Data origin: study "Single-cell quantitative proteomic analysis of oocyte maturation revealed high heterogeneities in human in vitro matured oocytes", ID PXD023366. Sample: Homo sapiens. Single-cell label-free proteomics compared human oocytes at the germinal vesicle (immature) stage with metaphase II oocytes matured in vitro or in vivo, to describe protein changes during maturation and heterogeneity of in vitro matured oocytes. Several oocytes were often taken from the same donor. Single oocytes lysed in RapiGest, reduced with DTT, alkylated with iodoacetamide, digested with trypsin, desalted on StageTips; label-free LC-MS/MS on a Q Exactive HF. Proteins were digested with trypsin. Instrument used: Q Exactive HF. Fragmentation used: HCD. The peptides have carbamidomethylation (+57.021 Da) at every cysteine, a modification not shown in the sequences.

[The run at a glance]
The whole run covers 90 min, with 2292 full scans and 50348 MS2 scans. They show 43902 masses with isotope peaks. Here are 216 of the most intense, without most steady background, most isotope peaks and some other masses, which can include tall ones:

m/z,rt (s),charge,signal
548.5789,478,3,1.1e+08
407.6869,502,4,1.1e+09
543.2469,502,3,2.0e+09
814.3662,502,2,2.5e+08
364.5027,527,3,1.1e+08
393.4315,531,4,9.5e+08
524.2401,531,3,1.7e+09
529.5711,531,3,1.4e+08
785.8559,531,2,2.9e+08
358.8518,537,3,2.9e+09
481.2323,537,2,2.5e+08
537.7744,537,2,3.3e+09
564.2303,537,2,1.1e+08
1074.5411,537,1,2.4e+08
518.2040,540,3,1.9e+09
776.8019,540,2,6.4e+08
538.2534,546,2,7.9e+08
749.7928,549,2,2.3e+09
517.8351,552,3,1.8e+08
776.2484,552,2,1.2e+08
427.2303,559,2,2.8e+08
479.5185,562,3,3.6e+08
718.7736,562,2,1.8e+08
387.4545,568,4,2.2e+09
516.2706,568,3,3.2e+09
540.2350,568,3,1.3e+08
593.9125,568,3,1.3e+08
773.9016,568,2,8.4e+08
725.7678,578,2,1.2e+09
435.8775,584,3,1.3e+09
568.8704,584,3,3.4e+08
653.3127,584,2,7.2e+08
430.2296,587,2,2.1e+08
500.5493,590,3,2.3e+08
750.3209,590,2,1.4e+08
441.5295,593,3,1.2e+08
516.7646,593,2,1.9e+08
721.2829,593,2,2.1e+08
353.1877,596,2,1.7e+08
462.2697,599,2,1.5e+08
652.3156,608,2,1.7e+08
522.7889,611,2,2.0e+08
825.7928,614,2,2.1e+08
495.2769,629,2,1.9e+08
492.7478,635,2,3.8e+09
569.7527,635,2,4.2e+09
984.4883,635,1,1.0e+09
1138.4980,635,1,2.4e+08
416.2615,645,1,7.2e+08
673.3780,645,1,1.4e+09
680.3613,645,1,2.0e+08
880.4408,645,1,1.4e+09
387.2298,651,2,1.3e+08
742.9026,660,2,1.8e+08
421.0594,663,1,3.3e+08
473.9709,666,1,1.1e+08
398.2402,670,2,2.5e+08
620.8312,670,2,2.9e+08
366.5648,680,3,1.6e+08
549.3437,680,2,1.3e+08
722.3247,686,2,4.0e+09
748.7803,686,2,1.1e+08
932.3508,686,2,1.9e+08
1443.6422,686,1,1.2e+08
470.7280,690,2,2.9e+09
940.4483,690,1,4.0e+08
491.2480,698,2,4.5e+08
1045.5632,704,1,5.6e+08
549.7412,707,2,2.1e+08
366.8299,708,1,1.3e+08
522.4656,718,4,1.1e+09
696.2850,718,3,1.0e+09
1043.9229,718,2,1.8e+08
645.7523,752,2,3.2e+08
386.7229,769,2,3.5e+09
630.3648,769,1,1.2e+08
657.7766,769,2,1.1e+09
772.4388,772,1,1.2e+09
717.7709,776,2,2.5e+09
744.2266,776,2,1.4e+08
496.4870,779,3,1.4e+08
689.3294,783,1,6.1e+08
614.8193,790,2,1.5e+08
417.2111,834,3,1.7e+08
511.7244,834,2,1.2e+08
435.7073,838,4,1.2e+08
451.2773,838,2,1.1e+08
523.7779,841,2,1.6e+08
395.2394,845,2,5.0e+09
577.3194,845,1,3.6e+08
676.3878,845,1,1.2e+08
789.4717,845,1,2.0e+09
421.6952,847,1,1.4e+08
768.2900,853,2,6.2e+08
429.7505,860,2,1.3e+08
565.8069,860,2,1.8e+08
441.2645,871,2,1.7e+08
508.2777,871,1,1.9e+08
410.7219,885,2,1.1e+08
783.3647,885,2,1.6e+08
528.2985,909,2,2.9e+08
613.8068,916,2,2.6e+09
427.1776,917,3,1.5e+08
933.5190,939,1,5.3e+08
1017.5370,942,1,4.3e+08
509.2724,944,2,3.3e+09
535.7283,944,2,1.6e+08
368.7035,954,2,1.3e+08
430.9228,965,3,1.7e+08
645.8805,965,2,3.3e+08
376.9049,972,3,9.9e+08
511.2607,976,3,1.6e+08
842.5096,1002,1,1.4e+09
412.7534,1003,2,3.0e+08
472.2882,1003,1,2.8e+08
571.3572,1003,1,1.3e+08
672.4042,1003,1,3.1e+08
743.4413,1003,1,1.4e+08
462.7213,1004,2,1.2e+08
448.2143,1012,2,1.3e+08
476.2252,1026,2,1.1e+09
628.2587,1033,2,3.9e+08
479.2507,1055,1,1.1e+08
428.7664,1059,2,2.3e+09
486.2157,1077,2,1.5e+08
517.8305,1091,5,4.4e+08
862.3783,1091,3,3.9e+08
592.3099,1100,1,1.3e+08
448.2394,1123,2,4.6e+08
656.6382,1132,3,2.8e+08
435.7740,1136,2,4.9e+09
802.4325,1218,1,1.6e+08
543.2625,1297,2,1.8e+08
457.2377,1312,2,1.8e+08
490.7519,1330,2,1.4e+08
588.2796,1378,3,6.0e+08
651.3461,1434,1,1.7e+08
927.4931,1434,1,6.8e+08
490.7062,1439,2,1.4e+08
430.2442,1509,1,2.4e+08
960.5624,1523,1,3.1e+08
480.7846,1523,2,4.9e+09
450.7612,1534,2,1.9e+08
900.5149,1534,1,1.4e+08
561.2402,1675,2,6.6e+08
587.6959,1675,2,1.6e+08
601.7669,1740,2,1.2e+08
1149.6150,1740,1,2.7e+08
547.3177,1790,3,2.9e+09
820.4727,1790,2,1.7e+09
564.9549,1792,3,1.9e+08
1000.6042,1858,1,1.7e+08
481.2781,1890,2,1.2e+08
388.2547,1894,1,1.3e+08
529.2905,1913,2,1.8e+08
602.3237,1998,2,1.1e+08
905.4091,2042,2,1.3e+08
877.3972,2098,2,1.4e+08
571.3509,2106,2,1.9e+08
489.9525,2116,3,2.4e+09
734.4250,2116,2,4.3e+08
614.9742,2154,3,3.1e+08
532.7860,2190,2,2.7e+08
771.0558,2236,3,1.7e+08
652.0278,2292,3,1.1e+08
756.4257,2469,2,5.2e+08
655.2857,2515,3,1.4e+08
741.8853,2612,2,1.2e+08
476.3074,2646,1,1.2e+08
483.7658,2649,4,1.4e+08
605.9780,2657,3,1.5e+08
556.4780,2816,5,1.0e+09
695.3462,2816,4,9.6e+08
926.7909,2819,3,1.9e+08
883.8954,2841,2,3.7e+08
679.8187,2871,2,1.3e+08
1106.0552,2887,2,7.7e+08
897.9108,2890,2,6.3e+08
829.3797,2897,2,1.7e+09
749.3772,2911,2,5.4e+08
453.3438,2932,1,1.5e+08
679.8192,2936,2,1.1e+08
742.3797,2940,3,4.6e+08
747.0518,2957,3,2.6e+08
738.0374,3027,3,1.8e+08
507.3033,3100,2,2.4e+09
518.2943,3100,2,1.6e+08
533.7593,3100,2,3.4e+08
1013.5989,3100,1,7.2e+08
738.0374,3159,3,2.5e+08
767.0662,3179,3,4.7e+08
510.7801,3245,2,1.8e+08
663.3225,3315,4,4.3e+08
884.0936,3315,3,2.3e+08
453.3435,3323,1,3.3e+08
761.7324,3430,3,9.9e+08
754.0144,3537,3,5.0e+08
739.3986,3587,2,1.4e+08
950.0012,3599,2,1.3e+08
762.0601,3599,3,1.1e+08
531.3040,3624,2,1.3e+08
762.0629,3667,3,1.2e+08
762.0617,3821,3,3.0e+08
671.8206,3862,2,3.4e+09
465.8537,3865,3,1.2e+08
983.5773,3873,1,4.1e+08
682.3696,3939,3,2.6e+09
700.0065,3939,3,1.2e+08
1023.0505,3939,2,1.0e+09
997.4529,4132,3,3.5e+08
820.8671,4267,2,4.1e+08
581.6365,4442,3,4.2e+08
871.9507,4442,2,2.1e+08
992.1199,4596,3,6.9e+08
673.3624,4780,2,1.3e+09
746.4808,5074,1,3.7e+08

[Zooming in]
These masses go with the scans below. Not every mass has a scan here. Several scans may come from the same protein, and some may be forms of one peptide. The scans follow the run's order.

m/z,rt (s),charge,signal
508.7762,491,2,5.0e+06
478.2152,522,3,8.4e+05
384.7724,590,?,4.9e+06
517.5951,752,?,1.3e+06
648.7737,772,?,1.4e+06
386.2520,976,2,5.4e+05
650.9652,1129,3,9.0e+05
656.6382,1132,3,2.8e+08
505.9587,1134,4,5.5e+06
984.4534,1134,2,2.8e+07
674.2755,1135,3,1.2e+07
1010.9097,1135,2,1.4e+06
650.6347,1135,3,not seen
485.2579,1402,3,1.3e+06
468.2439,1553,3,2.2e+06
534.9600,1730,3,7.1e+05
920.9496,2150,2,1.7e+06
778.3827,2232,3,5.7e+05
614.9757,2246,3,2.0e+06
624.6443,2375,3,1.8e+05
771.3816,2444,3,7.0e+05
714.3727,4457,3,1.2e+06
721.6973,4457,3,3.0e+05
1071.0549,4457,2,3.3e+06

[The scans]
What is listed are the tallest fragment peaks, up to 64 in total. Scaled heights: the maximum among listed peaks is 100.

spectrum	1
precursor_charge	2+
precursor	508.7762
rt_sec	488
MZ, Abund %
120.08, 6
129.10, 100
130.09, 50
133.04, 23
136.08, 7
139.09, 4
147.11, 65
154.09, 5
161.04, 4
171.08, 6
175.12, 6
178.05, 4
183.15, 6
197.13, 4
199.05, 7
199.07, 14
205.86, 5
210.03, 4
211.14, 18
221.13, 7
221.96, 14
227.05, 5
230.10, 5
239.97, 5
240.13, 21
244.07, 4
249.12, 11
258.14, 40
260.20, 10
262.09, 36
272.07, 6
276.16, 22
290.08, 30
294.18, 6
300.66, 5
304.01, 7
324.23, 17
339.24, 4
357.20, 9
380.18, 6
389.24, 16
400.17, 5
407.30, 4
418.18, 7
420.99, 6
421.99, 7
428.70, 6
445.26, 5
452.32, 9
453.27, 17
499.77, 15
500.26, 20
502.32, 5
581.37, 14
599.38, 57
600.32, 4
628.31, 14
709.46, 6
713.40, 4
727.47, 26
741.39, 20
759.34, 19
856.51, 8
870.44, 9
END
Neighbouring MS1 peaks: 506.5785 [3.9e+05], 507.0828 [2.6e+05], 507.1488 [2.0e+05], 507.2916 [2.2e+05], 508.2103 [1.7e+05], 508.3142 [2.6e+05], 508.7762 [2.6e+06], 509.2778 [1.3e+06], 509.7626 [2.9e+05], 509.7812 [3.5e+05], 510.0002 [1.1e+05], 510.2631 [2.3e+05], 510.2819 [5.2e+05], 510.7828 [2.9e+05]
Proposed peptide: CELPKLEK [secure]
Interpreted peaks: y1-H2O = 129.10 | y1 = 147.11 | y1-NH3 = 130.09 | y2-H2O = 258.14 | a2 = 262.09 | b2 = 290.08 | y6 = 727.47 | a1 = 133.04 | y2 = 276.16 | p-NH3(2+) = 500.26 | b6 = 741.39 | LP internal = 211.14 | y3 = 389.24 | p-H2O(2+) = 499.77 | b5 = 628.31 | b7 = 870.44 | LPKL internal = 452.32 | y7 = 856.51 | LP-CO internal = 183.15 | b2-H2O = 272.07 | y6-H2O = 709.46 | a6 = 713.40 | LPK internal = 339.24 | a5 = 600.32

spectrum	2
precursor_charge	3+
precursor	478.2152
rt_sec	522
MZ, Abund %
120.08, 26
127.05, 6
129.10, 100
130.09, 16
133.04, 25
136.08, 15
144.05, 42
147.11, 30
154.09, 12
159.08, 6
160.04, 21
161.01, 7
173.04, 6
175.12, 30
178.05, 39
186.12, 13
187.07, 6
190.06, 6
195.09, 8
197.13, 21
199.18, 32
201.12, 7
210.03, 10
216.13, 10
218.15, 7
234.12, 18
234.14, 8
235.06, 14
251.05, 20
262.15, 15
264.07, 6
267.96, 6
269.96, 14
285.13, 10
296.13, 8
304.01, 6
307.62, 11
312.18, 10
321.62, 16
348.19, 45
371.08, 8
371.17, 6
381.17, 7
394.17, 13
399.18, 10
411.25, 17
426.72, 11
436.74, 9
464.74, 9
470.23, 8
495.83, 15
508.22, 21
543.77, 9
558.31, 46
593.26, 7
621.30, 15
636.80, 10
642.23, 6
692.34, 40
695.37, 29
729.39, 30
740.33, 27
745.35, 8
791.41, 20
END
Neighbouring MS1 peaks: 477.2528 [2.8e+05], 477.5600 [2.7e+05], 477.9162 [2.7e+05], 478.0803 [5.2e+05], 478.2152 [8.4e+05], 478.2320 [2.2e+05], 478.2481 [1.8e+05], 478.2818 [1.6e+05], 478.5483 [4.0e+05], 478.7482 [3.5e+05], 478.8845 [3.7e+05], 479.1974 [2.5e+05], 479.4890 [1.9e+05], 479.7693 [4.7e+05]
Proposed peptide: CGETGHVAINCSK [secure]
Interpreted peaks: y1-H2O = 129.10 | y6 = 692.34 | y1 = 147.11 | a1 = 133.04 | y4 = 508.22 | y7 = 791.41 | y1-NH3 = 130.09 | b6(2+) = 321.62 | y5 = 621.30 | y3 = 394.17 | y2-H2O = 216.13 | y12(2+) = 636.80 | y10(2+) = 543.77 | y8(2+) = 464.74 | y2 = 234.14 | TGH internal = 296.13 | b6 = 642.23 | a2 = 190.06

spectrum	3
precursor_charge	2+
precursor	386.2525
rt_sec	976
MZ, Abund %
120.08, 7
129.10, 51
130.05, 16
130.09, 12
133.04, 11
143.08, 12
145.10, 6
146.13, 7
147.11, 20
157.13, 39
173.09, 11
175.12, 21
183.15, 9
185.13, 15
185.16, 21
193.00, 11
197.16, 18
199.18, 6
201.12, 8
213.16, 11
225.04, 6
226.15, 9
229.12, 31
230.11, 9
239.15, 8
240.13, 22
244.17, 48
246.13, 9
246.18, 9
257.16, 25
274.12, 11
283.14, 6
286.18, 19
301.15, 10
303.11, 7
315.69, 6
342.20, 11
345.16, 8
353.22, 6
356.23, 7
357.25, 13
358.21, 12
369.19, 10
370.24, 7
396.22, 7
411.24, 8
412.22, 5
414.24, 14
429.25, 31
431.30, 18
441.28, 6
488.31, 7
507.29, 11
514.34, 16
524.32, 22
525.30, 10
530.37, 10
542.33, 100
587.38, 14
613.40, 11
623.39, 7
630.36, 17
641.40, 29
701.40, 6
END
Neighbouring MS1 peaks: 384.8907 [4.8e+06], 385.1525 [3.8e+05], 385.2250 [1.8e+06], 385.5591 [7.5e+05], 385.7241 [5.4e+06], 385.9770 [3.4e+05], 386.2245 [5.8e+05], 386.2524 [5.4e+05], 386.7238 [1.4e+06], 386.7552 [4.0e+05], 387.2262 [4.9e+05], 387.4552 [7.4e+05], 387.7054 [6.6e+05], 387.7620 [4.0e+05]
Proposed peptide: ALGKARR [uncertain]; else LAAKGRR [outside chance]
Interpreted peaks, taking the likeliest candidate: a2 = 157.13 | y1 = 175.12 | b2 = 185.13 | y5 = 587.38 | b4 = 370.24 | b4-NH3 = 353.22 | b5 = 441.28
Likely co-fragmented peptide: AACLLPK [z=2] - b2 = 143.08 | y1 = 147.11 | y2 = 244.17 | b3 = 303.11 | y3 = 357.25 | y5 = 630.36 | y6 = 701.40

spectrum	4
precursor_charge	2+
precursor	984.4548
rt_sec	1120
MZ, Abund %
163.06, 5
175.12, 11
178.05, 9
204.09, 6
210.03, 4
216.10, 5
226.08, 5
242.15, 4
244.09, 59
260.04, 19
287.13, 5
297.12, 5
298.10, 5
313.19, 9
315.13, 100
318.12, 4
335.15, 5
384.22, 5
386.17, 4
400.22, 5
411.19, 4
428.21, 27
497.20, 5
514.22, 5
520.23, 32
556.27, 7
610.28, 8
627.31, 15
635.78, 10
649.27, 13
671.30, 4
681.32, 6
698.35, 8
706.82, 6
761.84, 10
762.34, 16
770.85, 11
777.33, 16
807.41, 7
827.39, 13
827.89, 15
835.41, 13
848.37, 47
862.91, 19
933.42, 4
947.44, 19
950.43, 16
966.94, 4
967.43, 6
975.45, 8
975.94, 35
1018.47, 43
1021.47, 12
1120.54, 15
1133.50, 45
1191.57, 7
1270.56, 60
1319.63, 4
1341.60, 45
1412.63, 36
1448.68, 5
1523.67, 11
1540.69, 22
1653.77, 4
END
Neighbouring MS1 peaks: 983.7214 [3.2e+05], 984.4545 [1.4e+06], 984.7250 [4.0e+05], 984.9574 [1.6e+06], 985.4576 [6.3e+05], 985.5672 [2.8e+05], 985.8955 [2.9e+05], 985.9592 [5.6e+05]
Proposed peptide: NEAIQAAHDAVAQEGQCR [secure]
Interpreted peaks: b3 = 315.13 | y11 = 1270.56 | b2 = 244.09 | y7 = 848.37 | y12 = 1341.60 | y10 = 1133.50 | y9 = 1018.47 | y13 = 1412.63 | p-NH3(2+) = 975.94 | y4 = 520.23 | b4 = 428.21 | y14 = 1540.69 | y16(2+) = 862.91 | y8 = 947.44 | y14-NH3(2+) = 762.34 | y6 = 777.33 | b9 = 950.43 | b6 = 627.31 | b11 = 1120.54 | y15(2+) iso1 = 827.89 | y5 = 649.27 | b8 = 835.41 | y15(2+) = 827.39 | b10 = 1021.47 | y14(2+) = 770.85 | y14-NH3 = 1523.67 | y1 = 175.12 | y11(2+) = 635.78 | y14-H2O(2+) = 761.84 | AIQ internal = 313.19 | b7 = 698.35 | p-H2O(2+) = 975.45 | b6-NH3 = 610.28 | b5 = 556.27 | b12 = 1191.57 | a8 = 807.41 | b7-NH3 = 681.32 | y13(2+) = 706.82 | y2 = 335.15 | b3-NH3 = 298.10 | b14 = 1448.68 | a4 = 400.22 | a3 = 287.13 | AIQA internal = 384.22 | b2-H2O = 226.08 | b3-H2O = 297.12 | a2 = 216.10 | AQEG internal = 386.17 | y15 = 1653.77 | y12(2+) = 671.30 | b13 = 1319.63 | IQ internal = 242.15 | b4-NH3 = 411.19 | y2-NH3 = 318.12

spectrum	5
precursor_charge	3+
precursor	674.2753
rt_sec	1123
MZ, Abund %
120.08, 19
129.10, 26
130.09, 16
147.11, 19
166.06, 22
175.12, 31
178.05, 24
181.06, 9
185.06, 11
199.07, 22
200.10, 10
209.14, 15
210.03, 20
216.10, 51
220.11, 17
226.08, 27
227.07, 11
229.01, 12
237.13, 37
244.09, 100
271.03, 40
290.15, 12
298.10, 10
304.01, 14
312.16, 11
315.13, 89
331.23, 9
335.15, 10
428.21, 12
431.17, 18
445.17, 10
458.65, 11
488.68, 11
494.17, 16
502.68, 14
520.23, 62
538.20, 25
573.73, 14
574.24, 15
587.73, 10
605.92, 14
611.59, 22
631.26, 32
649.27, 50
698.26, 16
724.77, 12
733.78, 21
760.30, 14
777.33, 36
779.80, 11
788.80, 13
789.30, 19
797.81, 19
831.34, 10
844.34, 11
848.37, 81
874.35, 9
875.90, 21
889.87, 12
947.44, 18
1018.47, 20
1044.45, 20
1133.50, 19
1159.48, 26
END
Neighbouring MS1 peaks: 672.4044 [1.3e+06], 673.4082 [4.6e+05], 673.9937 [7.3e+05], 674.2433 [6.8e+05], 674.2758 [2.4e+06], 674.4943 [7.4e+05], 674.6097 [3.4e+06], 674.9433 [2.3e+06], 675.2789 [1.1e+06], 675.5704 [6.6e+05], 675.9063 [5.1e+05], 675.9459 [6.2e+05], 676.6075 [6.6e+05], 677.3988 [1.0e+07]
Against scan 4, the neutral mass is about 52.91 Da heavier. Shared peaks include that scan's y1, y2, y4, y5, y6, y7, y8 and y9.
Proposed peptide: NEAIQAAHDAVAQEGQCR with an iron(III) ion in place of three protons (+52.911 Da) (unlocalised) [probable]
Interpreted peaks: b2 = 244.09 | b3 = 315.13 | y7 = 848.37 | y4 = 520.23 | a2 = 216.10 | y5 = 649.27 | y6 = 777.33 | y5-H2O = 631.26 | y1 = 175.12 | b2-H2O = 226.08 | y9 = 1018.47 | y8 = 947.44 | y6-NH3 = 760.30 | b4 = 428.21 | b2-NH3 = 227.07 | y7-NH3 = 831.34 | y2 = 335.15 | b3-NH3 = 298.10 | QA internal = 200.10

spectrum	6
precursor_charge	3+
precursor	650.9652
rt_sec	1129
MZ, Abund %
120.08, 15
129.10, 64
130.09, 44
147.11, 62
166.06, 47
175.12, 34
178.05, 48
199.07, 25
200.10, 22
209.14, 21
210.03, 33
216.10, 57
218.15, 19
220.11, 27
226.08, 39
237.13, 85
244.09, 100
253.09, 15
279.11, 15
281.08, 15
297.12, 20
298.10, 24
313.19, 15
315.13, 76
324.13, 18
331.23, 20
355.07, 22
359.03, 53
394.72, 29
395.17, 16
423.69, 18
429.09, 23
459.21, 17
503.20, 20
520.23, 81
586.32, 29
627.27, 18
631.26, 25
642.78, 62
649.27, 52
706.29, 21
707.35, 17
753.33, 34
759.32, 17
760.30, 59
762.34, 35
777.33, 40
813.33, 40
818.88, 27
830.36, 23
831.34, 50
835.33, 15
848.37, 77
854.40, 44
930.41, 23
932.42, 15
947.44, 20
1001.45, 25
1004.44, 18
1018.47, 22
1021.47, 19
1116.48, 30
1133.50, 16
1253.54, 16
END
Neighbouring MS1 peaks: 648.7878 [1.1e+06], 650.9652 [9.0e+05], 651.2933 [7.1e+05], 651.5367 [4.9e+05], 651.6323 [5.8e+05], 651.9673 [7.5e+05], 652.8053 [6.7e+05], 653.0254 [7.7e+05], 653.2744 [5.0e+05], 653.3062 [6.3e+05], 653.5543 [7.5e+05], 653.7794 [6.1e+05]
Proposed peptide: unknown

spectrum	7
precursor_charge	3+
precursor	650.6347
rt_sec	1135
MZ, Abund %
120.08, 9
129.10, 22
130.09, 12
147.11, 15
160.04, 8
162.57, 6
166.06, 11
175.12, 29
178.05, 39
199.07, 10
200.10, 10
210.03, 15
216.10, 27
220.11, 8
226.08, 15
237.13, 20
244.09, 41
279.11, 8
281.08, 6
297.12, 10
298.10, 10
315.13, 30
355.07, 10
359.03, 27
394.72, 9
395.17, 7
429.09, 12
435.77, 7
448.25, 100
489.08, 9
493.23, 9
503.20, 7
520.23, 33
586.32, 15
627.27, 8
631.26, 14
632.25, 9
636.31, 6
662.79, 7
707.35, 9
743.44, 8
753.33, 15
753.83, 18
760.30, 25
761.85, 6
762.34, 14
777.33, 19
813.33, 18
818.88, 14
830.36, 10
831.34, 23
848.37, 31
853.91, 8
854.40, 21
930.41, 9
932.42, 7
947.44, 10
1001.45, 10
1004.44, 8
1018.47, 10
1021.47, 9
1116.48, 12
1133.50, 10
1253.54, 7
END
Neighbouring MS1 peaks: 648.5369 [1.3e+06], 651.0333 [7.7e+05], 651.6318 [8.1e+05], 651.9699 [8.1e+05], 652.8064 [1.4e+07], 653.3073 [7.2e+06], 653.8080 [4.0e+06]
Proposed peptide: unknown

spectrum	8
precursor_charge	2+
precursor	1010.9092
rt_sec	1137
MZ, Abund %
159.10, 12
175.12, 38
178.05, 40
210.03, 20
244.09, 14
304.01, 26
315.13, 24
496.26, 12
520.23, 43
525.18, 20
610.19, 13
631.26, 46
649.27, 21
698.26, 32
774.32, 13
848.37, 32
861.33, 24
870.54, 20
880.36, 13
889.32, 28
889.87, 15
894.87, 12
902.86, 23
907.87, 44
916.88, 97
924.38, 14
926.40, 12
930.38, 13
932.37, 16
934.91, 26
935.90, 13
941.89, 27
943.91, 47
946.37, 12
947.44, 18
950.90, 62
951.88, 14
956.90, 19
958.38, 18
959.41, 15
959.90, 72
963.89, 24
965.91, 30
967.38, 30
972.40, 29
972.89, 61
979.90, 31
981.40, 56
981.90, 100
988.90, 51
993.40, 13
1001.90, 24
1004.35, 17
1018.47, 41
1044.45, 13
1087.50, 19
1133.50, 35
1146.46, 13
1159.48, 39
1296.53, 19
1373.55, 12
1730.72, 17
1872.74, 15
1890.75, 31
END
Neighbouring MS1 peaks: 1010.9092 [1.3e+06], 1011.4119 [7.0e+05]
Proposed peptide: NEAIQAAHDAVAQEGQCR + an iron(III) ion in place of three protons (+52.911 Da) (site open) [uncertain]
Interpreted peaks: y5-H2O = 631.26 | y4 = 520.23 | y9 = 1018.47 | y1 = 175.12 | y7 = 848.37 | p-H2O(2+) = 1001.90 | b3 = 315.13 | y5 = 649.27 | y8 = 947.44 | b2 = 244.09 | y16-H2O(2+) = 880.36

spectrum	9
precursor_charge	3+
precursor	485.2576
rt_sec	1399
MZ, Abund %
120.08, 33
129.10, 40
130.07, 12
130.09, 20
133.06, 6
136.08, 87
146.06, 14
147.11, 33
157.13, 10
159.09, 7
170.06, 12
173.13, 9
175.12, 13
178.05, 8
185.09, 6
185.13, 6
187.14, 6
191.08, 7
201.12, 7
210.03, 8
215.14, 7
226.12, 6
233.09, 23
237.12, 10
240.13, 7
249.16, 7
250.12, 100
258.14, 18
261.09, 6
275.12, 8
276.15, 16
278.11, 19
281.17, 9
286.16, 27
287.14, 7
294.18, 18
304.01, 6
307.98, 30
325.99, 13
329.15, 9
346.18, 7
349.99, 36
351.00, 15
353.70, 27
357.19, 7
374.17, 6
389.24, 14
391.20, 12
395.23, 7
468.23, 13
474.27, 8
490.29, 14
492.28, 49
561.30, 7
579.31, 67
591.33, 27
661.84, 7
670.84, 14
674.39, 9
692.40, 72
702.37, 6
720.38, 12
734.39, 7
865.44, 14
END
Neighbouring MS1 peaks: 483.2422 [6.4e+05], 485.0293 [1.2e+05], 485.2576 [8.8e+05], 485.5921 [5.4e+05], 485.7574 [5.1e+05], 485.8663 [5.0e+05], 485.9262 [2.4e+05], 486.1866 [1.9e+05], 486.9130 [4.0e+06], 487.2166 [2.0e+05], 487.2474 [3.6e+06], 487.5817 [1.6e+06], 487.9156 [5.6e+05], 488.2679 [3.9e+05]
Proposed peptide: KIMGGSGTETTLEK selected as M+2 [probable]
Interpreted peaks: y1-H2O = 129.10 | y1 = 147.11 | y5 = 591.33 | y1-NH3 = 130.09 | y2-H2O = 258.14 | y2 = 276.15 | y4 = 490.29 | y3 = 389.24 | y6 = 720.38 | y6-H2O = 702.37

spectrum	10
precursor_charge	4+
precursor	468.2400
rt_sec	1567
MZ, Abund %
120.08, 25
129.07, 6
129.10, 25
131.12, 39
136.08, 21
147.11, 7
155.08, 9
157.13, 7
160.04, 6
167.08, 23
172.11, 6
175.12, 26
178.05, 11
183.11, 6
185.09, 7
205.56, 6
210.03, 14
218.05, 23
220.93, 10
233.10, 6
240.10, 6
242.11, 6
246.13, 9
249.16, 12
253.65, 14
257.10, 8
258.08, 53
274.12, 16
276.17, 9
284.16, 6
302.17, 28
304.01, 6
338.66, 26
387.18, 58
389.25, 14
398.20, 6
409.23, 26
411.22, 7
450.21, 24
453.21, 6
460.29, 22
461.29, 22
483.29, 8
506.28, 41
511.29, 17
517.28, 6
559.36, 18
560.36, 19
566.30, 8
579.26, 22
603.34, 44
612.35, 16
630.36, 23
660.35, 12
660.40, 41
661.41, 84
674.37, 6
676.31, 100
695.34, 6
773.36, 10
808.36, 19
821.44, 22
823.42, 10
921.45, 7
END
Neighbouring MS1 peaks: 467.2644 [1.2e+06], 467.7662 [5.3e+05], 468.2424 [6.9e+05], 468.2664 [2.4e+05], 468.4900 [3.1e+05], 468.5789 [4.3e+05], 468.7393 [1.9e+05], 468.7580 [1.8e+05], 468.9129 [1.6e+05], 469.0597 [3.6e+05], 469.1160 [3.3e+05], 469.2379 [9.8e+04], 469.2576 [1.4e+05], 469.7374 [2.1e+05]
Proposed peptide: EMLSHLDLEQAPPPHR [probable]
Interpreted peaks: y5 = 603.34 | y4 = 506.28 | y5(2+) = 302.17 | y1 = 175.12 | y3 = 409.23 | b7-H2O = 808.36 | y4(2+) = 253.65 | b8-H2O = 921.45 | y6 = 674.37 | a2 = 233.10
Likely co-fragmented peptide: FKIPGSPPESMGR [z=3] - b2 = 276.17 | b3 = 389.25 | y4 = 450.21 | y5 = 579.26 | b6 = 630.36 | y6 = 676.31 | y7 = 773.36

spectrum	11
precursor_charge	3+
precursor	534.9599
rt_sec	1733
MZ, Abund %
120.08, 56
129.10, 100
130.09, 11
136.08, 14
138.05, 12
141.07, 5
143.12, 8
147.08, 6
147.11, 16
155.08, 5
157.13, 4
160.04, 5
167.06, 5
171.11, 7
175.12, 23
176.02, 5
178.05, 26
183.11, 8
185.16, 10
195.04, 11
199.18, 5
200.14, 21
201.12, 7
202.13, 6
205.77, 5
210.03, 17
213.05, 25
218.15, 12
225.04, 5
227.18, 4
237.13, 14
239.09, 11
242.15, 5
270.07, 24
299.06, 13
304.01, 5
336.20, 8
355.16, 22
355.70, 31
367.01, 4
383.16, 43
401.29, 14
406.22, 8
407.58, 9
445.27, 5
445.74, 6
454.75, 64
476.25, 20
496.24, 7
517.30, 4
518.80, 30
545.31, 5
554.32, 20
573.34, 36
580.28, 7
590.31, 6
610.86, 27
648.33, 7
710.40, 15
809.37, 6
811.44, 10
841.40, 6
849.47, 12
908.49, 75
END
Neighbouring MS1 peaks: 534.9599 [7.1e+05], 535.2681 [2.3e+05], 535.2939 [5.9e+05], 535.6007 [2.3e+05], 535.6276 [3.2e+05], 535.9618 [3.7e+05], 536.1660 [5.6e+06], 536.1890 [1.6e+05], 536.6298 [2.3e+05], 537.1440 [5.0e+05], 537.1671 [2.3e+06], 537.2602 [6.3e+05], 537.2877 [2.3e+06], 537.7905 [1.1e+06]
Proposed peptide: DN[-17.0265]GLLAKPTHGDIIR [favoured]
Interpreted peaks: y8 = 908.49 | y8(2+) = 454.75 | b4 = 383.16 | y5 = 573.34 | y6(2+) = 355.70 | y9(2+) = 518.80 | y11(2+) = 610.86 | b2 = 213.05 | b3 = 270.07 | y1 = 175.12 | a4 = 355.16 | AK internal = 200.14 | y10(2+) = 554.32 | y6 = 710.40 | y3 = 401.29 | b2-H2O = 195.04 | y7 = 811.44 | GL-CO internal = 143.12 | y7(2+) = 406.22 | b5 = 496.24 | GL internal = 171.11 | y8-H2O(2+) = 445.74 | y12(3+) = 445.27 | y10-H2O(2+) = 545.31 | LL-CO internal = 199.18 | LL internal = 227.18

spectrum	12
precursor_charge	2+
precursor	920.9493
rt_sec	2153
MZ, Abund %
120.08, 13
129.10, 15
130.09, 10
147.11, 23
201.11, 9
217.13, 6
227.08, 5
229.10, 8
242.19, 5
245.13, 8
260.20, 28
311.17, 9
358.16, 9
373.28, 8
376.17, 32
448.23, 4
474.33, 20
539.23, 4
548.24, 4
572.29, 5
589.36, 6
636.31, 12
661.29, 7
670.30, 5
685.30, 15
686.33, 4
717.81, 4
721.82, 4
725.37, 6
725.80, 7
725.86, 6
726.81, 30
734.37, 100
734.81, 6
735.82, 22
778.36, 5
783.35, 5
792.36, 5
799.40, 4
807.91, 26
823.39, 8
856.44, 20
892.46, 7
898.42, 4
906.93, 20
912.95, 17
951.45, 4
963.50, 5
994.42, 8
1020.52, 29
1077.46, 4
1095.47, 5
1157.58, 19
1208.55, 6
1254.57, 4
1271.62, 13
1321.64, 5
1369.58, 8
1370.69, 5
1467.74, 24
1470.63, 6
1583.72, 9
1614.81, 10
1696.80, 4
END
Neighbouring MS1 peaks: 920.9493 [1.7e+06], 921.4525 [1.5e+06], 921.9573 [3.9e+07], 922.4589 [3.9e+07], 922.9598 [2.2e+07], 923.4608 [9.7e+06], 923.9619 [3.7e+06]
Proposed peptide: unknown

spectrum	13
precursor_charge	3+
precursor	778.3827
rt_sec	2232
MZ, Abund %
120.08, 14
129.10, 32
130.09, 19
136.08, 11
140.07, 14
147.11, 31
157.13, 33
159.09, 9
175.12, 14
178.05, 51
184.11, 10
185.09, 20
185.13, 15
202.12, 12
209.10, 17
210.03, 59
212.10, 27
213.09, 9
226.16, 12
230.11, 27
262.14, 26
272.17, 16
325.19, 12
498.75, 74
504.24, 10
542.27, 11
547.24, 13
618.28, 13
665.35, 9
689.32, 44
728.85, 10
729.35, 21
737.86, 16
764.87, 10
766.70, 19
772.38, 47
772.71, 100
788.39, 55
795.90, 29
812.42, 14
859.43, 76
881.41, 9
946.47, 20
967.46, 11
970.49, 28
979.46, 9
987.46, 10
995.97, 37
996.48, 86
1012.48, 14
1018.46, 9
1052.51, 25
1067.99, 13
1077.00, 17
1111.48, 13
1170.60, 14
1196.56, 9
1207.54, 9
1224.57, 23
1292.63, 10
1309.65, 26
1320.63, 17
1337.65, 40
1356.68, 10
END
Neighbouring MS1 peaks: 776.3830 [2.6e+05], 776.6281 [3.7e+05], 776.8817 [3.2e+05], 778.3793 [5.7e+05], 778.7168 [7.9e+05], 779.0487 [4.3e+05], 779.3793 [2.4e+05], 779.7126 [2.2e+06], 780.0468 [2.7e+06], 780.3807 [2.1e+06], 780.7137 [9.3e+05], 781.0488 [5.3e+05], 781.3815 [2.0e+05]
Proposed peptide: no confident match

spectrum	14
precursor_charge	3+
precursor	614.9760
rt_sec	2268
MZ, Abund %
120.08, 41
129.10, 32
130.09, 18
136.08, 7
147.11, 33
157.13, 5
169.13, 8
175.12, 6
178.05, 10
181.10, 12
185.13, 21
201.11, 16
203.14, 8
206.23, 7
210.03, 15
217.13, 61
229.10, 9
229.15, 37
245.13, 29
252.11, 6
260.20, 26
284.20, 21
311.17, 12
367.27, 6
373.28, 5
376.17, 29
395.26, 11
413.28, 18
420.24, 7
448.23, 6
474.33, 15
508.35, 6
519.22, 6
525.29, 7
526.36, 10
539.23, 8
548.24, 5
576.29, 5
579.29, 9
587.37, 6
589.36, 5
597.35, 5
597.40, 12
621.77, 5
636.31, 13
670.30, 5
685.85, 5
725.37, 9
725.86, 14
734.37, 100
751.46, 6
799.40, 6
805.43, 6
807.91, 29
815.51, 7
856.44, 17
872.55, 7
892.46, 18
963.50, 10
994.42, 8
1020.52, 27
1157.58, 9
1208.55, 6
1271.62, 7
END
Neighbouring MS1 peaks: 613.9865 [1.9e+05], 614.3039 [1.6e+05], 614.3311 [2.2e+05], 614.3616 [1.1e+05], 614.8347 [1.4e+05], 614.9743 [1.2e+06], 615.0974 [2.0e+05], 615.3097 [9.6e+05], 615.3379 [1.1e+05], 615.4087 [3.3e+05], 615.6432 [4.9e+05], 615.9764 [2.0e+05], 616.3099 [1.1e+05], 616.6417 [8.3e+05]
Proposed peptide: MPFPVNHGASSEDTLLK [secure]
Interpreted peaks: y14(2+) = 734.37 | PF-CO internal = 217.13 | imm(F) = 120.08 | y4-NH3(2+) = 229.15 | y1 = 147.11 | y1-H2O = 129.10 | y15(2+) = 807.91 | b3 = 376.17 | PF internal = 245.13 | y10 = 1020.52 | y2 = 260.20 | y8 = 892.46 | y1-NH3 = 130.09 | y16(2+) = 856.44 | a2 = 201.11 | y4 = 474.33 | y14-NH3(2+) = 725.86 | y12(2+) = 636.31 | PVN internal = 311.17 | y9 = 963.50 | b2 = 229.10 | y11 = 1157.58 | y14-H2O(2+) = 725.37 | y11(2+) = 579.29 | y12 = 1271.62 | PVNH internal = 448.23 | y7 = 805.43 | NH internal = 252.11 | y15-NH3(2+) = 799.40 | PVNHGA internal = 576.29 | y5 = 589.36 | y13(2+) = 685.85 | y3 = 373.28

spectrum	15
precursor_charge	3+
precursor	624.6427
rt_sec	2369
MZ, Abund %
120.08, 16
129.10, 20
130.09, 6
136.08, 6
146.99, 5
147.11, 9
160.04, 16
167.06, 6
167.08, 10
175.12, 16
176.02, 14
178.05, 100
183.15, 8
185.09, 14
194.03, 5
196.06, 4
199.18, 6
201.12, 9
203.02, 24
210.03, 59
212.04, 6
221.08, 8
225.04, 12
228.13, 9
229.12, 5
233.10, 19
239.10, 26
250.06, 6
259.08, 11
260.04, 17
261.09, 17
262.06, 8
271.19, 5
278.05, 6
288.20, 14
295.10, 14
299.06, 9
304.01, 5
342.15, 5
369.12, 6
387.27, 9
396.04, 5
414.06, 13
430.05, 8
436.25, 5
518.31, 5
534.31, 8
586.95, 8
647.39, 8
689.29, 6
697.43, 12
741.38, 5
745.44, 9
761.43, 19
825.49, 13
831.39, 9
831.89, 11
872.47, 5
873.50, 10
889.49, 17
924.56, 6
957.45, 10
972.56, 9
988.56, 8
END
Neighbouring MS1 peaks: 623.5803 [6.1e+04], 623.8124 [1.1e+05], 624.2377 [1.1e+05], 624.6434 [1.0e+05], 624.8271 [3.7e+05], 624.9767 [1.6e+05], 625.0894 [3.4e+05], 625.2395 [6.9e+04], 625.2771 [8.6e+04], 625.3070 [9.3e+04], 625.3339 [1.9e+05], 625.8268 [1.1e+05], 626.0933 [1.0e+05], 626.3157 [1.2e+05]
Proposed peptide: IPPSEMFLSETDKYSK [probable]
Interpreted peaks: y1-H2O = 129.10 | imm(F) = 120.08 | y14(2+) iso1 = 831.89 | y8 = 957.45 | y1 = 147.11 | y14(2+) = 831.39 | y15(3+) = 586.95 | a2 = 183.15 | y1-NH3 = 130.09 | imm(Y) = 136.08 | y6 = 741.38
Likely co-fragmented peptide: EMVQNLM[+15.9949]VLR [z=2] - y1 = 175.12 | b2 = 261.09 | y2 = 288.20 | y3 = 387.27 | y4 = 534.31 | y5 = 647.39 | y6 = 761.43 | y7 = 889.49 | y8 = 988.56

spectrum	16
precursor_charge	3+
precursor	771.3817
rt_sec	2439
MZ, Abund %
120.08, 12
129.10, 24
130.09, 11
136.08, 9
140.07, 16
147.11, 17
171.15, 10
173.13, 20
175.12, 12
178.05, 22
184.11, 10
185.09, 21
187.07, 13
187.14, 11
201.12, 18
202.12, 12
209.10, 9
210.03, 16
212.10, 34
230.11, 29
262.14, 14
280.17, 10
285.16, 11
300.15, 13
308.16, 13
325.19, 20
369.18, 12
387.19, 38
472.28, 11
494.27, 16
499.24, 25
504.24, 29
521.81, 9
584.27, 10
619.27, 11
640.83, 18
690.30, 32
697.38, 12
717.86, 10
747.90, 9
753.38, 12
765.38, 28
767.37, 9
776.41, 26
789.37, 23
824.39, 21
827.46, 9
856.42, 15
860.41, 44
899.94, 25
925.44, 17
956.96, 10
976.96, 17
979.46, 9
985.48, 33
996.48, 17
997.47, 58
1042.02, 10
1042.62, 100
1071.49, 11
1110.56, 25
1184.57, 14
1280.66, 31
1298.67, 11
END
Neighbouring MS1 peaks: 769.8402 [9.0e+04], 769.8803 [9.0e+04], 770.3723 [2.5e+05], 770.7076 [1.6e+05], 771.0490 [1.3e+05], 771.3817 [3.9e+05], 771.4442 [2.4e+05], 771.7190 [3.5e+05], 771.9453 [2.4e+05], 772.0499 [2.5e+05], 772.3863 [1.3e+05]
Proposed peptide: QTIGNSCGTIGLIHAVAN[+0.9840]NQDK [probable]
Interpreted peaks: y9 = 997.47 | y8 = 860.41 | b2-H2O = 212.10 | y19(2+) = 985.48 | y6 = 690.30 | y12 = 1280.66 | y4 = 504.24 | b2 = 230.11 | p-H2O(3+) = 765.38 | y15(2+) = 776.41 | y10 = 1110.56 | y9(2+) = 499.24 | y17(2+) = 899.94 | y1-H2O = 129.10 | y7 = 789.37 | b3-H2O = 325.19 | y12(2+) = 640.83 | y19-NH3(2+) = 976.96 | y1 = 147.11 | y16(2+) = 856.42 | y2 = 262.14 | b12-H2O = 1184.57 | AN[+0.9840] internal = 187.07 | a2 = 202.12 | b15-H2O(2+) = 753.38 | y13(2+) = 697.38 | y1-NH3 = 130.09 | IGN internal = 285.16 | y5 = 619.27 | b11-H2O = 1071.49 | b14-H2O(2+) = 717.86 | y18(2+) = 956.96 | y20(2+) = 1042.02 | b6-NH3 = 584.27 | y9-H2O = 979.46 | HA internal = 209.10 | y14(2+) = 747.90

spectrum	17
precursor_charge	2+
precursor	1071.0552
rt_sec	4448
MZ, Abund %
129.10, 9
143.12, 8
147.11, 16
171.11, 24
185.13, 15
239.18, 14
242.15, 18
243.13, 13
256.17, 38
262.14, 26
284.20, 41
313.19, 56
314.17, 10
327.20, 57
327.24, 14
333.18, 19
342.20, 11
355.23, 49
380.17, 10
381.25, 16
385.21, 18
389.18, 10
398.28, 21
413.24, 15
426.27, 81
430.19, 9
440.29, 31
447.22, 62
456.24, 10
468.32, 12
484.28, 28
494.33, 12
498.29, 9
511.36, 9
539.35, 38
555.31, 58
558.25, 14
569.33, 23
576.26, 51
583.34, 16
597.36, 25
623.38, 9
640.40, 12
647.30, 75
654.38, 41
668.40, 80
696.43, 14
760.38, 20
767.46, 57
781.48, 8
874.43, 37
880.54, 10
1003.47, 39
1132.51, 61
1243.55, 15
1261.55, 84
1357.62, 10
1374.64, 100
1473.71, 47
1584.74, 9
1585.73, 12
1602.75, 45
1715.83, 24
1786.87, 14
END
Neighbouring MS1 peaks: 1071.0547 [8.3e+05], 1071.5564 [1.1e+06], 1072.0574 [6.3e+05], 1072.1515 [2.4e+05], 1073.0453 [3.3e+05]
Proposed peptide: VAIAALEVLEEENLAENADK [secure]
Interpreted peaks: y12 = 1374.64 | y11 = 1261.55 | b5 = 426.27 | b7 = 668.40 | y6 = 647.30 | y4 = 447.22 | y10 = 1132.51 | AIAA internal = 327.20 | b8 = 767.46 | y5 = 576.26 | b4 = 355.23 | y13 = 1473.71 | y14 = 1602.75 | b3 = 284.20 | y9 = 1003.47 | AIA internal = 256.17 | b6 = 539.35 | y8 = 874.43 | y2 = 262.14 | y15 = 1715.83 | b2 = 171.11 | a5 = 398.28 | y7 = 760.38 | y3 = 333.18 | AALE internal = 385.21 | y1 = 147.11 | AI internal = 185.13 | ALEV internal = 413.24 | y11-H2O = 1243.55 | a4 = 327.24 | y16 = 1786.87 | y5-H2O = 558.25 | LE internal = 243.13 | y14-NH3 = 1585.73 | a7 = 640.40 | LEV internal = 342.20 | ALE internal = 314.17 | b9 = 880.54 | y1-H2O = 129.10 | y4-NH3 = 430.19 | y14-H2O = 1584.74 | a6 = 511.36 | a2 = 143.12

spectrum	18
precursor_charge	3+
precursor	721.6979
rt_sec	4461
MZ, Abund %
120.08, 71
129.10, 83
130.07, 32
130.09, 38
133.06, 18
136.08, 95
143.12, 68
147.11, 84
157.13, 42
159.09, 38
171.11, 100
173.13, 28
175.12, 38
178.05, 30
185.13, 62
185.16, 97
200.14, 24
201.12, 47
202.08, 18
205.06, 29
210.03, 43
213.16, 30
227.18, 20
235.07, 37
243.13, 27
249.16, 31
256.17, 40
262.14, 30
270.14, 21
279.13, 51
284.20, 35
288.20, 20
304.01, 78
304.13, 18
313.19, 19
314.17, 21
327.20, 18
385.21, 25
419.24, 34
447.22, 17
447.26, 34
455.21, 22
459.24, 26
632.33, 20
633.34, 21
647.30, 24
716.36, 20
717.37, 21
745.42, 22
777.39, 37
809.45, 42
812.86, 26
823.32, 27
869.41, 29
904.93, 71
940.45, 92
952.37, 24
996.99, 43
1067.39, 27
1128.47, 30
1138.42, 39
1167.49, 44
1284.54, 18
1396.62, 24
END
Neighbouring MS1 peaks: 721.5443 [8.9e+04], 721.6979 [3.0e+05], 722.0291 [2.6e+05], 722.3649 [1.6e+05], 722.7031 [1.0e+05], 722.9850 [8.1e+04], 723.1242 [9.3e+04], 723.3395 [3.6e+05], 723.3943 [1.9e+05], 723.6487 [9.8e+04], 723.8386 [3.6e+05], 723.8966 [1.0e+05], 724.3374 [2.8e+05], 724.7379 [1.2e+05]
Relative to scan 17, the neutral mass is about 21.98 Da heavier. Recurring here: that scan's b2, b3, y1, y2, y4 and y6. Moved by the same mass: that scan's y12 to 1396.62.
Proposed peptide: VAIAALEVLEEENLAENADK plus a sodium ion in place of a proton (+21.982 Da), site not determined [probable]
Interpreted peaks: b2 = 171.11 | y17(2+) = 940.45 | y1 = 147.11 | y1-H2O = 129.10 | y16(2+) = 904.93 | a2 = 143.12 | y18(2+) = 996.99 | AIA internal = 256.17 | y1-NH3 = 130.09 | b3 = 284.20 | y2 = 262.14 | y15(2+) = 869.41 | y14(2+) = 812.86 | AALE internal = 385.21 | y6 = 647.30 | y12 = 1396.62 | ALE internal = 314.17 | AIAA internal = 327.20 | y4 = 447.22

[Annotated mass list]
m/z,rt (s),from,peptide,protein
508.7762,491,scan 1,CELPKLEK,KIF5B (or a close relative)
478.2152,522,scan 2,CGETGHVAINCSK,CNBP
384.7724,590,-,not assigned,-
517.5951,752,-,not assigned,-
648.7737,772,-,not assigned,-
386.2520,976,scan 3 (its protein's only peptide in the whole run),ALGKARR (uncertain),"NPBWR2, if the peptide is right (rests on one peptide)"
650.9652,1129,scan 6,not assigned,-
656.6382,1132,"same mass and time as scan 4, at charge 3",NEAIQAAHDAVAQEGQCR,UCHL1
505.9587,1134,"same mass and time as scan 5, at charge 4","NEAIQAAHDAVAQEGQCR, carrying an iron(III) ion in place of three protons (+52.911 Da) at an undetermined site",UCHL1
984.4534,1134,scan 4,NEAIQAAHDAVAQEGQCR,UCHL1
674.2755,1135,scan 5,"NEAIQAAHDAVAQEGQCR, carrying an iron(III) ion in place of three protons (+52.911 Da) at an undetermined site",UCHL1
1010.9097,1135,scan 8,NEAIQAAHDAVAQEGQCR + an iron(III) ion in place of three protons (+52.911 Da) (site open) (only a guess),"UCHL1, if the peptide is right"
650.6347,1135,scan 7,not assigned,-
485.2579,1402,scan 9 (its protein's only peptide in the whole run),KIMGGSGTETTLEK selected as M+2,LUZP1 (rests on one peptide)
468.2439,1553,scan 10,EMLSHLDLEQAPPPHR,MYOCOS
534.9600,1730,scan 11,DN[-17.0265]GLLAKPTHGDIIR (uncertain),"OAT, if the peptide is right"
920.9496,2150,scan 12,not assigned,-
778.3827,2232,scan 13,not assigned,-
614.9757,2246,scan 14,MPFPVNHGASSEDTLLK,UCHL1
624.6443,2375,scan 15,IPPSEMFLSETDKYSK,CARS1
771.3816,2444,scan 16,QTIGNSCGTIGLIHAVAN[+0.9840]NQDK,UCHL1
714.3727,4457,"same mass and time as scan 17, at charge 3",VAIAALEVLEEENLAENADK,OAT
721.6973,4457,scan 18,VAIAALEVLEEENLAENADK with a sodium ion in place of a proton (+21.982 Da) (unlocalised),OAT
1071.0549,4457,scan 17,VAIAALEVLEEENLAENADK,OAT

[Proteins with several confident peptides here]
- Scans 4, 5, 14 and 16: 3 peptides of Ubiquitin carboxyl-terminal hydrolase isozyme L1 (UCHL1, P09936). These scans cover residues 84-105, 136-153 and 179-195 of its 223 residues. Scan 8 may belong here too.